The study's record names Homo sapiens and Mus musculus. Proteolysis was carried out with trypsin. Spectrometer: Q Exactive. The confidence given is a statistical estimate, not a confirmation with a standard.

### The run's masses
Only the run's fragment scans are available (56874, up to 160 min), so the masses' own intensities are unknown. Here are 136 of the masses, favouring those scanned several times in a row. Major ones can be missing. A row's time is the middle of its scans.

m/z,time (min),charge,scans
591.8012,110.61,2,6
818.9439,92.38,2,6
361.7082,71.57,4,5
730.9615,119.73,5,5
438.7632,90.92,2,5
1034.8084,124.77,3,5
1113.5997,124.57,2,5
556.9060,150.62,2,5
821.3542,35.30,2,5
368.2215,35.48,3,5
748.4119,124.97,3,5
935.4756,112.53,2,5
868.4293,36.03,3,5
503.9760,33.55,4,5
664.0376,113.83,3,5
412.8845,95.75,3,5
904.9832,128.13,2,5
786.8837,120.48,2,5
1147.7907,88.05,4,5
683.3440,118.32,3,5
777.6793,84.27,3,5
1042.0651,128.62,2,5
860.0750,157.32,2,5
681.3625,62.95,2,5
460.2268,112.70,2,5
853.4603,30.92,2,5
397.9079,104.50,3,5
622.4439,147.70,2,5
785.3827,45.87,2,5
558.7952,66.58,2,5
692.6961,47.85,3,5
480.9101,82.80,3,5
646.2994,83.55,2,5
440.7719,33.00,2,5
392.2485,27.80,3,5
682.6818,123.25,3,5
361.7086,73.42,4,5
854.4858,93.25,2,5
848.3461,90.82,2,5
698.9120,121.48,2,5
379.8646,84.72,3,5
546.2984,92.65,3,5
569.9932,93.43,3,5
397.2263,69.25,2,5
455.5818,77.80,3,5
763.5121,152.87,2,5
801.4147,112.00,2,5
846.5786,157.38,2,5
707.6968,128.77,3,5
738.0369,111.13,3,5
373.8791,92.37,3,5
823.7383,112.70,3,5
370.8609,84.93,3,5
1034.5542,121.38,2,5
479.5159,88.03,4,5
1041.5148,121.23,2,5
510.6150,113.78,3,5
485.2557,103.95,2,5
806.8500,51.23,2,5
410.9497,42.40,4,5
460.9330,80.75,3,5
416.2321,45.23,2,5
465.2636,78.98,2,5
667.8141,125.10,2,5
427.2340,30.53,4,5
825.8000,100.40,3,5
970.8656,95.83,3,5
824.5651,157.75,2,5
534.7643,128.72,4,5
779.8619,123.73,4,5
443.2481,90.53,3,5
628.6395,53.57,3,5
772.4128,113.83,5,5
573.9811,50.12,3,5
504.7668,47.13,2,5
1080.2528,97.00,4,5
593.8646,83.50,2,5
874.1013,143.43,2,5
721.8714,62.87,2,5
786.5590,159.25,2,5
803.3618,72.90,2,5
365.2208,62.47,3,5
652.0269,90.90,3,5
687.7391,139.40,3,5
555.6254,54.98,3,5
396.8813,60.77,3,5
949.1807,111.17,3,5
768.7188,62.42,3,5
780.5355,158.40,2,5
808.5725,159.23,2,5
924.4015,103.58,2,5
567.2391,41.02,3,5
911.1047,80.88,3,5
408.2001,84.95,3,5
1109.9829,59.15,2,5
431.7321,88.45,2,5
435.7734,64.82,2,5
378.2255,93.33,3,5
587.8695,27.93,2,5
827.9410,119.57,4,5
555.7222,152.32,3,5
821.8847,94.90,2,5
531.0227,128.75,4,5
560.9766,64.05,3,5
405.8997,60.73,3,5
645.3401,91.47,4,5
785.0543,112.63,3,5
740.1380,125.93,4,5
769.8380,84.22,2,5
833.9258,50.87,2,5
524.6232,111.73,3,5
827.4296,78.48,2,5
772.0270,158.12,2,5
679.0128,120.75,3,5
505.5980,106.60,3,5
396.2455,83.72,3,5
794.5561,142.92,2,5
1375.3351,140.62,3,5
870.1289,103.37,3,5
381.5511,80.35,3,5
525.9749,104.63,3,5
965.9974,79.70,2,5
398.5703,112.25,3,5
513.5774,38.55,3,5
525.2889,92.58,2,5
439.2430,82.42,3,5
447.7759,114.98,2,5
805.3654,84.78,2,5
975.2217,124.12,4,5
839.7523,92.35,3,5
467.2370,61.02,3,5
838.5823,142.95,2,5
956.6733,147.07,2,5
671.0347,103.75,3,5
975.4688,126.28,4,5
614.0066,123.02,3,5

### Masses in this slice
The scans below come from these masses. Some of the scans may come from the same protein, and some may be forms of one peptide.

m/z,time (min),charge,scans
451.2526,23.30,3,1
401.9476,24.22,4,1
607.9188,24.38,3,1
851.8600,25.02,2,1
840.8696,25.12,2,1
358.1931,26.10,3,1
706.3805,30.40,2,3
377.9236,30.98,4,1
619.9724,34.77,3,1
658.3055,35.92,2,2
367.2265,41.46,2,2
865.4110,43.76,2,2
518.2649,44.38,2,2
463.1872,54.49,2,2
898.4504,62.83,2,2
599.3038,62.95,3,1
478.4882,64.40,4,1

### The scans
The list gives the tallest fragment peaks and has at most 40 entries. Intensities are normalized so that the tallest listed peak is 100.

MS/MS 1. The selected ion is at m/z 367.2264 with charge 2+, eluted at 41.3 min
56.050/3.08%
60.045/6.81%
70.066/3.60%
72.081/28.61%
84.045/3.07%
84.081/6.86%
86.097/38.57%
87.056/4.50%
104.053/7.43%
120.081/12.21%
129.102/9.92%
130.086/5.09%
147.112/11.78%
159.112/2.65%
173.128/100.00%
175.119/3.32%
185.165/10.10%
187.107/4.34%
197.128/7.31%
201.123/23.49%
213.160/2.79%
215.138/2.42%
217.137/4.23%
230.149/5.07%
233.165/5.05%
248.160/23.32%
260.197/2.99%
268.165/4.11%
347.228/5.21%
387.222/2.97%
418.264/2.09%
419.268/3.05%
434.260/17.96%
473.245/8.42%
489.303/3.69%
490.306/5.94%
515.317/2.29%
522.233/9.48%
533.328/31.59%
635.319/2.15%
Sequences that fit:
- SLVSVTK, 0.85
Fragment assignments:
- a1, 60.045
- imm. V, 72.081
- imm. K-NH3, 84.081
- imm. L/I, 86.097
- y1-H2O, 129.102
- y1-NH3, 130.086
- y1, 147.112
- int(VS-CO), 159.112
- a2, 173.128
- int(LV-CO), 185.165
- int(VS), 187.107
- b2, 201.123
- int(LV), 213.160
- y2-H2O, 230.149
- y2, 248.160
- y3, 347.228
- b4, 387.222
- y4, 434.260
- y5-H2O, 515.317
- y5, 533.328

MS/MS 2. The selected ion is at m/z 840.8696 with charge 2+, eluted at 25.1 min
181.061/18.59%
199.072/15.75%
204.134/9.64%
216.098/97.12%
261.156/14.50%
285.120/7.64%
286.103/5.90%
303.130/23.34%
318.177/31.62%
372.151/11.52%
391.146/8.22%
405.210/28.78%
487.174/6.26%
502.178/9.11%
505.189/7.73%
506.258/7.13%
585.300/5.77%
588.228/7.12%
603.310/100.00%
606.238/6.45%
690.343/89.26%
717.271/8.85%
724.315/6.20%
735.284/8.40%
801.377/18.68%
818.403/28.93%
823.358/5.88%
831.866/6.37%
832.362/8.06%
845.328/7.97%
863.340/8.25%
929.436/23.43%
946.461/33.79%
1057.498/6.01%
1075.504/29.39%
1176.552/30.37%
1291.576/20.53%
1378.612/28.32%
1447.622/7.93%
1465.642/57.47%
Sequences that fit:
- SQSSDTEQQSPTSGGGK, 0.99
Fragment assignments:
- b2-NH3, 199.072
- y2, 204.134
- b2, 216.098
- y3, 261.156
- b3-H2O, 285.120
- b3-NH3, 286.103
- b3, 303.130
- y4, 318.177
- b4-H2O, 372.151
- int(SSDT), 391.146
- y5, 405.210
- b5-H2O, 487.174
- b5, 505.189
- y6, 506.258
- y7-H2O, 585.300
- b6-H2O, 588.228
- y7, 603.310
- b6, 606.238
- y8, 690.343
- b7-H2O, 717.271
- y15-H2O(2+), 724.315
- b7, 735.284
- y9-NH3, 801.377
- y9, 818.403
- precursor-H2O(2+), 831.866
- precursor-NH3(2+), 832.362
- b8-H2O, 845.328
- b8, 863.340
- y10-NH3, 929.436
- y10, 946.461
- y11-H2O, 1057.498
- y11, 1075.504
- y12, 1176.552
- y13, 1291.576
- y14, 1378.612
- y15-H2O, 1447.622
- y15, 1465.642

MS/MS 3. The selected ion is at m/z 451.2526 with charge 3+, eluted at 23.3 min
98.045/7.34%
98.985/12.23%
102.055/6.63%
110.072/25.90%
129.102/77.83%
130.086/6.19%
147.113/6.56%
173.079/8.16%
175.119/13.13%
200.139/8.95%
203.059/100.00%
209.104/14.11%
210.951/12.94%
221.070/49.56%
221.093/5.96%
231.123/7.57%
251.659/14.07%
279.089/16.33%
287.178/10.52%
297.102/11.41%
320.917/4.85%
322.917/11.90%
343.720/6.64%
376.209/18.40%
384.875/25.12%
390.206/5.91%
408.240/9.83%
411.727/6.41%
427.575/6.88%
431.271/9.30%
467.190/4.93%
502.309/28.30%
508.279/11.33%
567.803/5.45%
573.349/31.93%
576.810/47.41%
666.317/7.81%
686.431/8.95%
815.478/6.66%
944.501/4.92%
Sequences that fit:
- AKHAEELAAQKR, 0.99
Fragment assignments:
- imm. E, 102.055
- imm. H, 110.072
- y1, 175.119
- b2, 200.139
- y4(2+), 251.659
- y5(2+), 287.178
- y6(2+), 343.720
- y10(3+), 384.875
- b7(2+), 390.206
- b4, 408.240
- y11(3+), 427.575
- y3, 431.271
- int(HAEE), 467.190
- y4, 502.309
- y9(2+), 508.279
- y10-H2O(2+), 567.803
- y5, 573.349
- y10(2+), 576.810
- b6, 666.317
- y6, 686.431
- y7, 815.478

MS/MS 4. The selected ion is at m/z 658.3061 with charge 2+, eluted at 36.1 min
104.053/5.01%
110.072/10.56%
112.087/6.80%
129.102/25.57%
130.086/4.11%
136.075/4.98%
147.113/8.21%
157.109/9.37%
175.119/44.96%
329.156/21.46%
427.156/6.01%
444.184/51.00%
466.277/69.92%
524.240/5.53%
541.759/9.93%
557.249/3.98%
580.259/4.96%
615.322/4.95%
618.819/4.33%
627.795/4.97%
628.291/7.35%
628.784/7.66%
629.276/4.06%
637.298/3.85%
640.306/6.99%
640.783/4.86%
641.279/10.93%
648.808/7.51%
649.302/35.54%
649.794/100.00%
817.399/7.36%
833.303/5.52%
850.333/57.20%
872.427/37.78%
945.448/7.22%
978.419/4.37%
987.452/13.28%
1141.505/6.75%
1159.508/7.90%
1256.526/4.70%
Sequences that fit:
- RGDDSFGDKYR, 0.99
Fragment assignments:
- imm. R-NH3, 112.087
- imm. Y, 136.075
- y1-H2O, 157.109
- y1, 175.119
- b3, 329.156
- b4-NH3, 427.156
- b4, 444.184
- y3, 466.277
- y10(2+), 580.259
- precursor-H2O(2+), 649.302
- precursor-NH3(2+), 649.794
- b8-NH3, 833.303
- b8, 850.333
- y7, 872.427
- b9, 978.419
- y8, 987.452
- y10, 1159.508

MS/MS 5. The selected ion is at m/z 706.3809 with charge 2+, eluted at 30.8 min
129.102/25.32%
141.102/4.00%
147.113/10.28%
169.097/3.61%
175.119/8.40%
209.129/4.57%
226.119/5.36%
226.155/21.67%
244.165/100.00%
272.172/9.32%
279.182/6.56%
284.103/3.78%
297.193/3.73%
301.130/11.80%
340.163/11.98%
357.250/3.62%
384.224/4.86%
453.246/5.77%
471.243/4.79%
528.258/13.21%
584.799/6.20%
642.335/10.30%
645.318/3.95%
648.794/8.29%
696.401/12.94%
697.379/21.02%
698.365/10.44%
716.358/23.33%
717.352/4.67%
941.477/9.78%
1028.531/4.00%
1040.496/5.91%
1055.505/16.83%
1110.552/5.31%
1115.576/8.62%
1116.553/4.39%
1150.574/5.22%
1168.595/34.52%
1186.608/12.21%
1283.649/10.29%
Sequences that fit:
- KPASSSSAPQNIPK, 0.99
Fragment assignments:
- y1-H2O, 129.102
- int(PA-CO), 141.102
- y1, 147.113
- int(PA), 169.097
- b2-NH3, 209.129
- int(PQ), 226.119
- b2, 226.155
- y2, 244.165
- b3-H2O, 279.182
- b3, 297.193
- int(PQN), 340.163
- y3, 357.250
- b4, 384.224
- b5-H2O, 453.246
- b10(2+), 471.243
- b11(2+), 528.258
- b12(2+), 584.799
- y13(2+), 642.335
- b7, 645.318
- y6, 696.401
- precursor-H2O(2+), 697.379
- b8, 716.358
- b10, 941.477
- y10, 1028.531
- b11, 1055.505
- y11, 1115.576
- b12-H2O, 1150.574
- b12, 1168.595
- y12, 1186.608
- y13, 1283.649

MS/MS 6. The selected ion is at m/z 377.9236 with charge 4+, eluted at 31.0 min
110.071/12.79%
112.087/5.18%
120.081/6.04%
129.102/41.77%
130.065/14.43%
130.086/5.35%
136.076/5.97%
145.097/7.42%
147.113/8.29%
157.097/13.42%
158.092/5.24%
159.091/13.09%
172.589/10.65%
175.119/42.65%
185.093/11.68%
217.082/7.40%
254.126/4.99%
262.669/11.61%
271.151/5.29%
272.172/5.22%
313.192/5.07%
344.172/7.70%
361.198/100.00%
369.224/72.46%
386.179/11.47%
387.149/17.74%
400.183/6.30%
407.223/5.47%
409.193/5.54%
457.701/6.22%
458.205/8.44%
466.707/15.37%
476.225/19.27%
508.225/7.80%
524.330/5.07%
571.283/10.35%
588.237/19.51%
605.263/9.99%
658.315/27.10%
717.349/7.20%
Sequences that fit:
- NRDSDKTDTDWR, 0.99
Fragment assignments:
- imm. R-NH3, 112.087
- y1-NH3, 158.092
- imm. W, 159.091
- y2-NH3(2+), 172.589
- y1, 175.119
- int(TD), 217.082
- b2-NH3, 254.126
- b2, 271.151
- y2-NH3, 344.172
- y2, 361.198
- b3, 386.179
- b7(2+), 409.193
- b8-H2O(2+), 457.701
- b8(2+), 466.707
- y3, 476.225
- b9-H2O(2+), 508.225
- b5, 588.237

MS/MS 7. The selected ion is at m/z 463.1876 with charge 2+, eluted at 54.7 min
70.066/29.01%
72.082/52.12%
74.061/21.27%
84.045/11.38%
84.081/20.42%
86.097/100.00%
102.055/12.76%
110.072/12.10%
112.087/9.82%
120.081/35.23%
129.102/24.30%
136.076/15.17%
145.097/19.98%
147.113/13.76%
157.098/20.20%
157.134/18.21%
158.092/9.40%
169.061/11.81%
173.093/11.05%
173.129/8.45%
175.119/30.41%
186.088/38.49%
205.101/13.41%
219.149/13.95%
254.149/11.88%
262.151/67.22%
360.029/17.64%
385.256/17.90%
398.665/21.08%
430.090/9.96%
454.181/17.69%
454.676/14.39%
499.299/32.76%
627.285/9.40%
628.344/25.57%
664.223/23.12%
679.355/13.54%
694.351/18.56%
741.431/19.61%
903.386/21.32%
Sequences that fit:
- QGDM(+15.99)TDSR, 0.90
Fragment assignments:
- imm. T, 74.061
- imm. Q-NH3, 84.045
- imm. R-NH3, 112.087
- a2, 158.092
- b2-NH3, 169.061
- y1, 175.119
- b2, 186.088
- y2, 262.151
- precursor-H2O(2+), 454.181
- precursor-NH3(2+), 454.676
- b6, 664.223

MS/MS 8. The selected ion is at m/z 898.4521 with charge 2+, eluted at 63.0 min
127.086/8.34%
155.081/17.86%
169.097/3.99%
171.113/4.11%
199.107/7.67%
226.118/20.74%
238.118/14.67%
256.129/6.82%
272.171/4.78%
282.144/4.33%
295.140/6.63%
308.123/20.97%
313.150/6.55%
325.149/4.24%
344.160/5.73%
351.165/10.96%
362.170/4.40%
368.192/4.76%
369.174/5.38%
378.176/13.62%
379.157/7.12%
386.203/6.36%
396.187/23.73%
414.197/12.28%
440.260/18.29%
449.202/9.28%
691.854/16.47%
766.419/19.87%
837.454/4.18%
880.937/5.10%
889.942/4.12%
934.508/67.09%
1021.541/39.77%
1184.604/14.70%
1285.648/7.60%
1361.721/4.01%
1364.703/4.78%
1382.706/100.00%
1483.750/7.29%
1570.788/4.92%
Sequences that fit:
- GPASTPTYSPAPTQPAPR, 0.99
Fragment assignments:
- a2, 127.086
- b2, 155.081
- int(PA), 169.097
- int(TP-CO), 171.113
- int(TP), 199.107
- b3, 226.118
- int(PAS-H2O), 238.118
- int(PAS), 256.129
- y2, 272.171
- b4-H2O, 295.140
- b4, 313.150
- int(PTY-H2O), 344.160
- int(PTY), 362.170
- a5, 386.203
- b5-H2O, 396.187
- b5, 414.197
- y4, 440.260
- int(PTYS), 449.202
- y13(2+), 691.854
- y7, 766.419
- y8, 837.454
- precursor-NH3(2+), 889.942
- y9, 934.508
- y10, 1021.541
- y11, 1184.604
- y12, 1285.648
- y13-H2O, 1364.703
- y13, 1382.706
- y14, 1483.750
- y15, 1570.788

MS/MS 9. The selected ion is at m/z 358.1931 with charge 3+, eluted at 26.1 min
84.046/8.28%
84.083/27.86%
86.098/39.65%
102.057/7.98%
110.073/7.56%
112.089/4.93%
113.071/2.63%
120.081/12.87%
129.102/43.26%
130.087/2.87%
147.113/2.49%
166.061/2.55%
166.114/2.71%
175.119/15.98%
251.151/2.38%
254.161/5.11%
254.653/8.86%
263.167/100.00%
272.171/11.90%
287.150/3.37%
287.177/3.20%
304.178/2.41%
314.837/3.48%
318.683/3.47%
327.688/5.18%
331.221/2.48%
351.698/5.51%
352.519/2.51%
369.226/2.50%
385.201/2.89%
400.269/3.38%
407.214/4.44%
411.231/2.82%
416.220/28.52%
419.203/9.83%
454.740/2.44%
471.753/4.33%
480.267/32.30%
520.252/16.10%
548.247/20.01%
Sequences that fit:
- FRDEPRPR, 0.99
Fragment assignments:
- imm. F, 120.081
- y1, 175.119
- y2-H2O, 254.161
- y4-NH3(2+), 254.653
- y4(2+), 263.167
- y2, 272.171
- b2-NH3, 287.150
- b2, 304.178
- y5-H2O(2+), 318.683
- y5(2+), 327.688
- precursor-NH3(3+), 352.519
- y6(2+), 385.201
- b3, 419.203
- y7-NH3(2+), 454.740
- a4, 520.252
- b4, 548.247

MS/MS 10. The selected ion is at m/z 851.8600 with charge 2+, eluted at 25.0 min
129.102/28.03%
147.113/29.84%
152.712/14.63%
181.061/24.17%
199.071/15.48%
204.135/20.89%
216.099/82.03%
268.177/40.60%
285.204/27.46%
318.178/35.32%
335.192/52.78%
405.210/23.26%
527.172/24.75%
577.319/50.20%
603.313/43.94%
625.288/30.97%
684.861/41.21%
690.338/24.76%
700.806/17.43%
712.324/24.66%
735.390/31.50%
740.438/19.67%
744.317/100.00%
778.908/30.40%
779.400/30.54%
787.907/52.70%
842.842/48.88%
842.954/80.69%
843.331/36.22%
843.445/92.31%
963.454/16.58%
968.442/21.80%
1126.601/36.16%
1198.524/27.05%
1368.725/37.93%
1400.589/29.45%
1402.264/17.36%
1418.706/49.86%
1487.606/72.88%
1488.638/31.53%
Compared with scan 2, the neutral mass is about 21.98 Da heavier. Recurring here: that scan's b2, y2, y4, y5, y7 and y8. Moved by the same mass: that scan's y12 to 1198.524, y14 to 1400.589, y15 to 1487.606.
Sequences that fit:
- SQSSDTEQQSPTSGGGK with a sodium ion in place of a proton (+21.982 Da); the site is not settled, 0.90
Fragment assignments:
- y1-H2O, 129.102
- y1, 147.113
- b2-NH3, 199.071
- y2, 204.135
- b2, 216.099
- y4, 318.178
- y5, 405.210
- y7, 603.313
- y8, 690.338
- y14(2+), 700.806
- y15(2+), 744.317
- y12, 1198.524
- y14, 1400.589
- y15, 1487.606

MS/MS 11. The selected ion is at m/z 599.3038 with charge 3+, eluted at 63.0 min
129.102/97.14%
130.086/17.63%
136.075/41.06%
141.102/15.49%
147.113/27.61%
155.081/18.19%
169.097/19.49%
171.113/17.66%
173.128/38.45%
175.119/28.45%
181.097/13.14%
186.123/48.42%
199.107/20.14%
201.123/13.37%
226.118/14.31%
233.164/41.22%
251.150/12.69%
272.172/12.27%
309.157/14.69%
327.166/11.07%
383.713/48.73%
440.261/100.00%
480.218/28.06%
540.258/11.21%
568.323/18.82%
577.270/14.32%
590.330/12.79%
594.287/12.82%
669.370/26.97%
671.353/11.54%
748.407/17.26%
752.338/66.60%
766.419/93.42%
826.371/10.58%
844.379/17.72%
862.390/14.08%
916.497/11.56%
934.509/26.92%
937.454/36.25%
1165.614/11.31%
Same neutral mass as scan 8, in a different charge state and at about the same time. The peaks in common include that scan's b2, b3, y2, y4, y7 and y9.
Sequences that fit:
- GPASTPTYSPAPTQPAPR, 0.98
Fragment assignments:
- imm. Y, 136.075
- int(PA-CO), 141.102
- b2, 155.081
- int(PA), 169.097
- int(TP-CO), 171.113
- y1, 175.119
- int(TP-H2O), 181.097
- int(TP), 199.107
- b3, 226.118
- y2, 272.172
- int(PTQ-H2O), 309.157
- int(PTQ), 327.166
- y7(2+), 383.713
- y4, 440.261
- y5, 568.323
- b7-H2O, 594.287
- y6, 669.370
- y7-H2O, 748.407
- y7, 766.419
- b9-H2O, 844.379
- b9, 862.390
- y9-H2O, 916.497
- y9, 934.509

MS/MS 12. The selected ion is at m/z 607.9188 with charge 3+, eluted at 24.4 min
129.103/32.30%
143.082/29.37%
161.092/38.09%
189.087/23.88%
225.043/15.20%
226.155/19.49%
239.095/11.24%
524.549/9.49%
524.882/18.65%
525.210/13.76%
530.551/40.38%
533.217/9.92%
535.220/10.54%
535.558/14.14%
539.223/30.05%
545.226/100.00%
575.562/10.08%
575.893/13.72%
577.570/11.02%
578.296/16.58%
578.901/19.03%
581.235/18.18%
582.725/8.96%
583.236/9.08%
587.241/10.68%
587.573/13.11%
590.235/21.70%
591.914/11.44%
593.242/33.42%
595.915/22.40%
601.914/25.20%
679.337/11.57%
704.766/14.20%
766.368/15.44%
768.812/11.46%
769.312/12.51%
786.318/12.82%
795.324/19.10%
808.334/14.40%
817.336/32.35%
Sequences that fit:
- STPKEDDSSASTSQSTR with a calcium ion in place of two protons (+37.947 Da); the site is not settled, 0.40
Fragment assignments:
- a2, 161.092
- b2, 189.087
- y15(3+), 545.226
- y5, 578.296
- y11(2+), 582.725
- precursor-H2O(3+), 601.914
- y6, 679.337
- y13(2+), 704.766
- y7, 766.368
- y14(2+), 768.812
- y14(2+)+i, 769.312
- y15-H2O(2+), 808.334
- y15(2+), 817.336

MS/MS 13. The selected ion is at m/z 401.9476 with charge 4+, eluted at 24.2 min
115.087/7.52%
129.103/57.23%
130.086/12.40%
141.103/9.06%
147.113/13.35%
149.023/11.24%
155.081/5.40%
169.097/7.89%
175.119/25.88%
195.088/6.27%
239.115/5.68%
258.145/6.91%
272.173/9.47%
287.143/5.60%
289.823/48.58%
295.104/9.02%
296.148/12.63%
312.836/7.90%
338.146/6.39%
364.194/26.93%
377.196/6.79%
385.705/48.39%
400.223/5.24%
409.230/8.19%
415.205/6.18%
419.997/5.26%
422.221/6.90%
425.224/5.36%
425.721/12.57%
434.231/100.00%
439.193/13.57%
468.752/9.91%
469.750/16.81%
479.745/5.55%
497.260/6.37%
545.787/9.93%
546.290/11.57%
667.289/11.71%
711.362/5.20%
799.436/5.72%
Sequences that fit:
- AEHTPMAPGGSTHRR, 0.90
Fragment assignments:
- int(AP-CO), 141.103
- int(PG), 155.081
- int(AP), 169.097
- y1, 175.119
- int(HT), 239.115
- y8(3+), 289.823
- b3, 338.146
- y7-NH3(2+), 377.196
- y7(2+), 385.705
- y8-H2O(2+), 425.224
- y8-NH3(2+), 425.721
- y8(2+), 434.231
- b4, 439.193
- y9(2+), 469.750
- b6, 667.289

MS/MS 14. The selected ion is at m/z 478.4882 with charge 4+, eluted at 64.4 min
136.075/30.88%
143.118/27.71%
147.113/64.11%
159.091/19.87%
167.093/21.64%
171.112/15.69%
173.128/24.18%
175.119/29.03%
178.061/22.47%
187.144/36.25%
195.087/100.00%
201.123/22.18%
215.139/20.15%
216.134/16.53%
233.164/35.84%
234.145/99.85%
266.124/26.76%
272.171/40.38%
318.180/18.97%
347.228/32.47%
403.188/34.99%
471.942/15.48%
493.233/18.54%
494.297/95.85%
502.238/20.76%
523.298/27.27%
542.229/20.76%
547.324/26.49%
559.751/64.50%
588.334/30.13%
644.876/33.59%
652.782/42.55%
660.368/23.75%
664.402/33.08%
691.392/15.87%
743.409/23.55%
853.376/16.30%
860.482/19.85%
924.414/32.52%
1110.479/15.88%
Sequences that fit:
- GHAGNPRDPTDEGIFISK, 0.99
Fragment assignments:
- int(GI-CO), 143.118
- y1, 147.113
- a2, 167.093
- int(GI), 171.112
- int(IS-CO), 173.128
- b2, 195.087
- int(IS), 201.123
- y2-H2O, 216.134
- y2, 234.145
- b3, 266.124
- int(GIF), 318.180
- y3, 347.228
- b8(2+), 403.188
- b10-H2O(2+), 493.233
- y4, 494.297
- b10(2+), 502.238
- b11(2+), 559.751
- b13(2+), 652.782
- y6, 664.402

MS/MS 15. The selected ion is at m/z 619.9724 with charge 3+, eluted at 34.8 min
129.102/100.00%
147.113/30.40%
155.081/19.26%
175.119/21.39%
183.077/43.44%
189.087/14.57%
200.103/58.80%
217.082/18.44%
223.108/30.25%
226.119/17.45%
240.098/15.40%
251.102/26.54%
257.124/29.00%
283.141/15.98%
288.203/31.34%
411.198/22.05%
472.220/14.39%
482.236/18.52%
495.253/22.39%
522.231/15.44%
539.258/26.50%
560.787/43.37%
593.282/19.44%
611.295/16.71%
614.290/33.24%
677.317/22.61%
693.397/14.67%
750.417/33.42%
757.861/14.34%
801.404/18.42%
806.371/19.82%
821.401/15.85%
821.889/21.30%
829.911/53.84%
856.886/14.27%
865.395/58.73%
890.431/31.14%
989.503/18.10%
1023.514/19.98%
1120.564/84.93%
Sequences that fit:
- AQGPQQQPGSEGPSYAKK, 0.90
Fragment assignments:
- y1-H2O, 129.102
- y1, 147.113
- int(GP), 155.081
- b2-NH3, 183.077
- int(SE-CO), 189.087
- b2, 200.103
- int(SE), 217.082
- int(SY-CO), 223.108
- int(PQ), 226.119
- b3-NH3, 240.098
- int(SY), 251.102
- b3, 257.124
- int(QGP), 283.141
- int(QGPQ), 411.198
- b5, 482.236
- y11(2+), 560.787
- y6, 693.397
- y7, 750.417
- y15(2+), 801.404
- y16-NH3(2+), 821.401
- y16(2+), 829.911
- y10, 1023.514
- y11, 1120.564

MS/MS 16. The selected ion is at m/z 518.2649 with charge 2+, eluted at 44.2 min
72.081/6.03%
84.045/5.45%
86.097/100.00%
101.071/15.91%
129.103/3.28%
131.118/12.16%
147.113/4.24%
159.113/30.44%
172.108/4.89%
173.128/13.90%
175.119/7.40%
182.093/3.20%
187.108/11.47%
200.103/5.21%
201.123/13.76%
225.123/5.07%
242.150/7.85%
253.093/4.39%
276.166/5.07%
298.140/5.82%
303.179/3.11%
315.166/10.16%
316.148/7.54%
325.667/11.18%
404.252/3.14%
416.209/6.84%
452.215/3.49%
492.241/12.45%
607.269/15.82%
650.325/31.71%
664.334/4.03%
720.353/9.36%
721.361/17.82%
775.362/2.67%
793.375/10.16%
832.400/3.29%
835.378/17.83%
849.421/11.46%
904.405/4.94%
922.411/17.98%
Sequences that fit:
- SVQAAM(+15.99)EKR, 0.80
Fragment assignments:
- imm. V, 72.081
- imm. E-H2O, 84.045
- imm. Q, 101.071
- a2, 159.113
- y1, 175.119
- b2, 187.108
- b3-NH3, 298.140
- b3, 315.166
- y5(2+), 325.667
- y7-H2O(2+), 416.209
- y5, 650.325
- y6, 721.361
- y7-NH3, 832.400
- y7, 849.421
Likely co-fragmented peptide: LSDLDSETR (2+), giving b2 201.123, y2 276.166, b3 316.148, y4 492.241, y5 607.269, y6 720.353, y7 835.378, y8 922.411

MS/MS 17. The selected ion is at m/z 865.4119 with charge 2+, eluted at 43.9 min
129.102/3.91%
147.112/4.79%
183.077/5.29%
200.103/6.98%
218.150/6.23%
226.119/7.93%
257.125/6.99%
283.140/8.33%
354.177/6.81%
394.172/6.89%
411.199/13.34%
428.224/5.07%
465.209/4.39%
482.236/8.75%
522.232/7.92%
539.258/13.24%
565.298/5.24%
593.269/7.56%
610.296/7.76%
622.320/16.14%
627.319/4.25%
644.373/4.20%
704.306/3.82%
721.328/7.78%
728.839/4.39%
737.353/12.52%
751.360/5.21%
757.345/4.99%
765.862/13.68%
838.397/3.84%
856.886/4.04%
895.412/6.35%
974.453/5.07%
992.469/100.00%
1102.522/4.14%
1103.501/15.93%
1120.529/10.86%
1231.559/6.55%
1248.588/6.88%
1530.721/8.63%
Relative to scan 15, the neutral mass is about 128.09 Da lighter. Recurring here: that scan's b2, b3, b5 and y1. Moved by the same mass, divided by the ion's charge: that scan's y6 to 565.298 (y5 here), y7 to 622.320 (y6 here), y10 to 895.412 (y9 here), y11 to 992.469 (y10 here), y15(2+) to 737.353 (y14(2+) here).
Sequences that fit:
- AQGPQQQPGSEGPSYAK, 0.99
Fragment assignments:
- y1-H2O, 129.102
- y1, 147.112
- b2-NH3, 183.077
- b2, 200.103
- y2, 218.150
- int(PQ), 226.119
- b3, 257.125
- int(QGP), 283.140
- b4, 354.177
- int(QGPQ), 411.199
- b5-NH3, 465.209
- b5, 482.236
- y5, 565.298
- b6-NH3, 593.269
- b6, 610.296
- y6, 622.320
- b7-NH3, 721.328
- y14-NH3(2+), 728.839
- y14(2+), 737.353
- y7, 751.360
- y15-NH3(2+), 757.345
- y15(2+), 765.862
- y8, 838.397
- y9, 895.412
- y10-H2O, 974.453
- y10, 992.469
- y11-H2O, 1102.522
- y11-NH3, 1103.501
- y11, 1120.529
- y12-NH3, 1231.559
- y12, 1248.588
- y15, 1530.721

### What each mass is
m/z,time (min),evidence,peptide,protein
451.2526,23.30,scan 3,AKHAEELAAQKR,CCNT1
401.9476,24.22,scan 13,AEHTPMAPGGSTHRR,GIT1
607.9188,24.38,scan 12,STPKEDDSSASTSQSTR with a calcium ion in place of two protons (+37.947 Da); the site is not settled (only a guess),"EIF4B, if the peptide is right"
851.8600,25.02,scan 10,SQSSDTEQQSPTSGGGK with a sodium ion in place of a proton (+21.982 Da); the site is not settled,EIF4B
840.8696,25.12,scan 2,SQSSDTEQQSPTSGGGK,EIF4B
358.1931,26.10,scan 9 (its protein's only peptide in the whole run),FRDEPRPR,PARS2 (rests on one peptide)
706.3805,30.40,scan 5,KPASSSSAPQNIPK,EDC3
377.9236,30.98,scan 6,NRDSDKTDTDWR,EIF4B
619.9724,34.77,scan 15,AQGPQQQPGSEGPSYAKK,TIMM50
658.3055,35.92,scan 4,RGDDSFGDKYR,EIF4B
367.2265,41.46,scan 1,SLVSVTK,HSP90AB1 (or a close relative)
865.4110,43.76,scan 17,AQGPQQQPGSEGPSYAK,TIMM50
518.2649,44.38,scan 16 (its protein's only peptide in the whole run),SVQAAM(+15.99)EKR (uncertain),"Ech1, if the peptide is right (rests on one peptide)"
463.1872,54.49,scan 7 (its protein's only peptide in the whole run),QGDM(+15.99)TDSR,TRDMT1 (rests on one peptide)
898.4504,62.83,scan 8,GPASTPTYSPAPTQPAPR,CC2D1A
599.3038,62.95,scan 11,GPASTPTYSPAPTQPAPR,CC2D1A
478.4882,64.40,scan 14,GHAGNPRDPTDEGIFISK,SCRIB

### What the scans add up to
- Scans 2, 4, 6 and 10: 3 peptides of Eukaryotic translation initiation factor 4B (EIF4B, P23588). These scans cover residues 189-200, 215-225 and 495-511 of its 611 residues. Scan 12 may belong here too.
- Scans 15 and 17: 2 peptides of Mitochondrial import inner membrane translocase subunit TIM50 (TIMM50, Q3ZCQ8). These scans cover residues 48-65 of its 353 residues.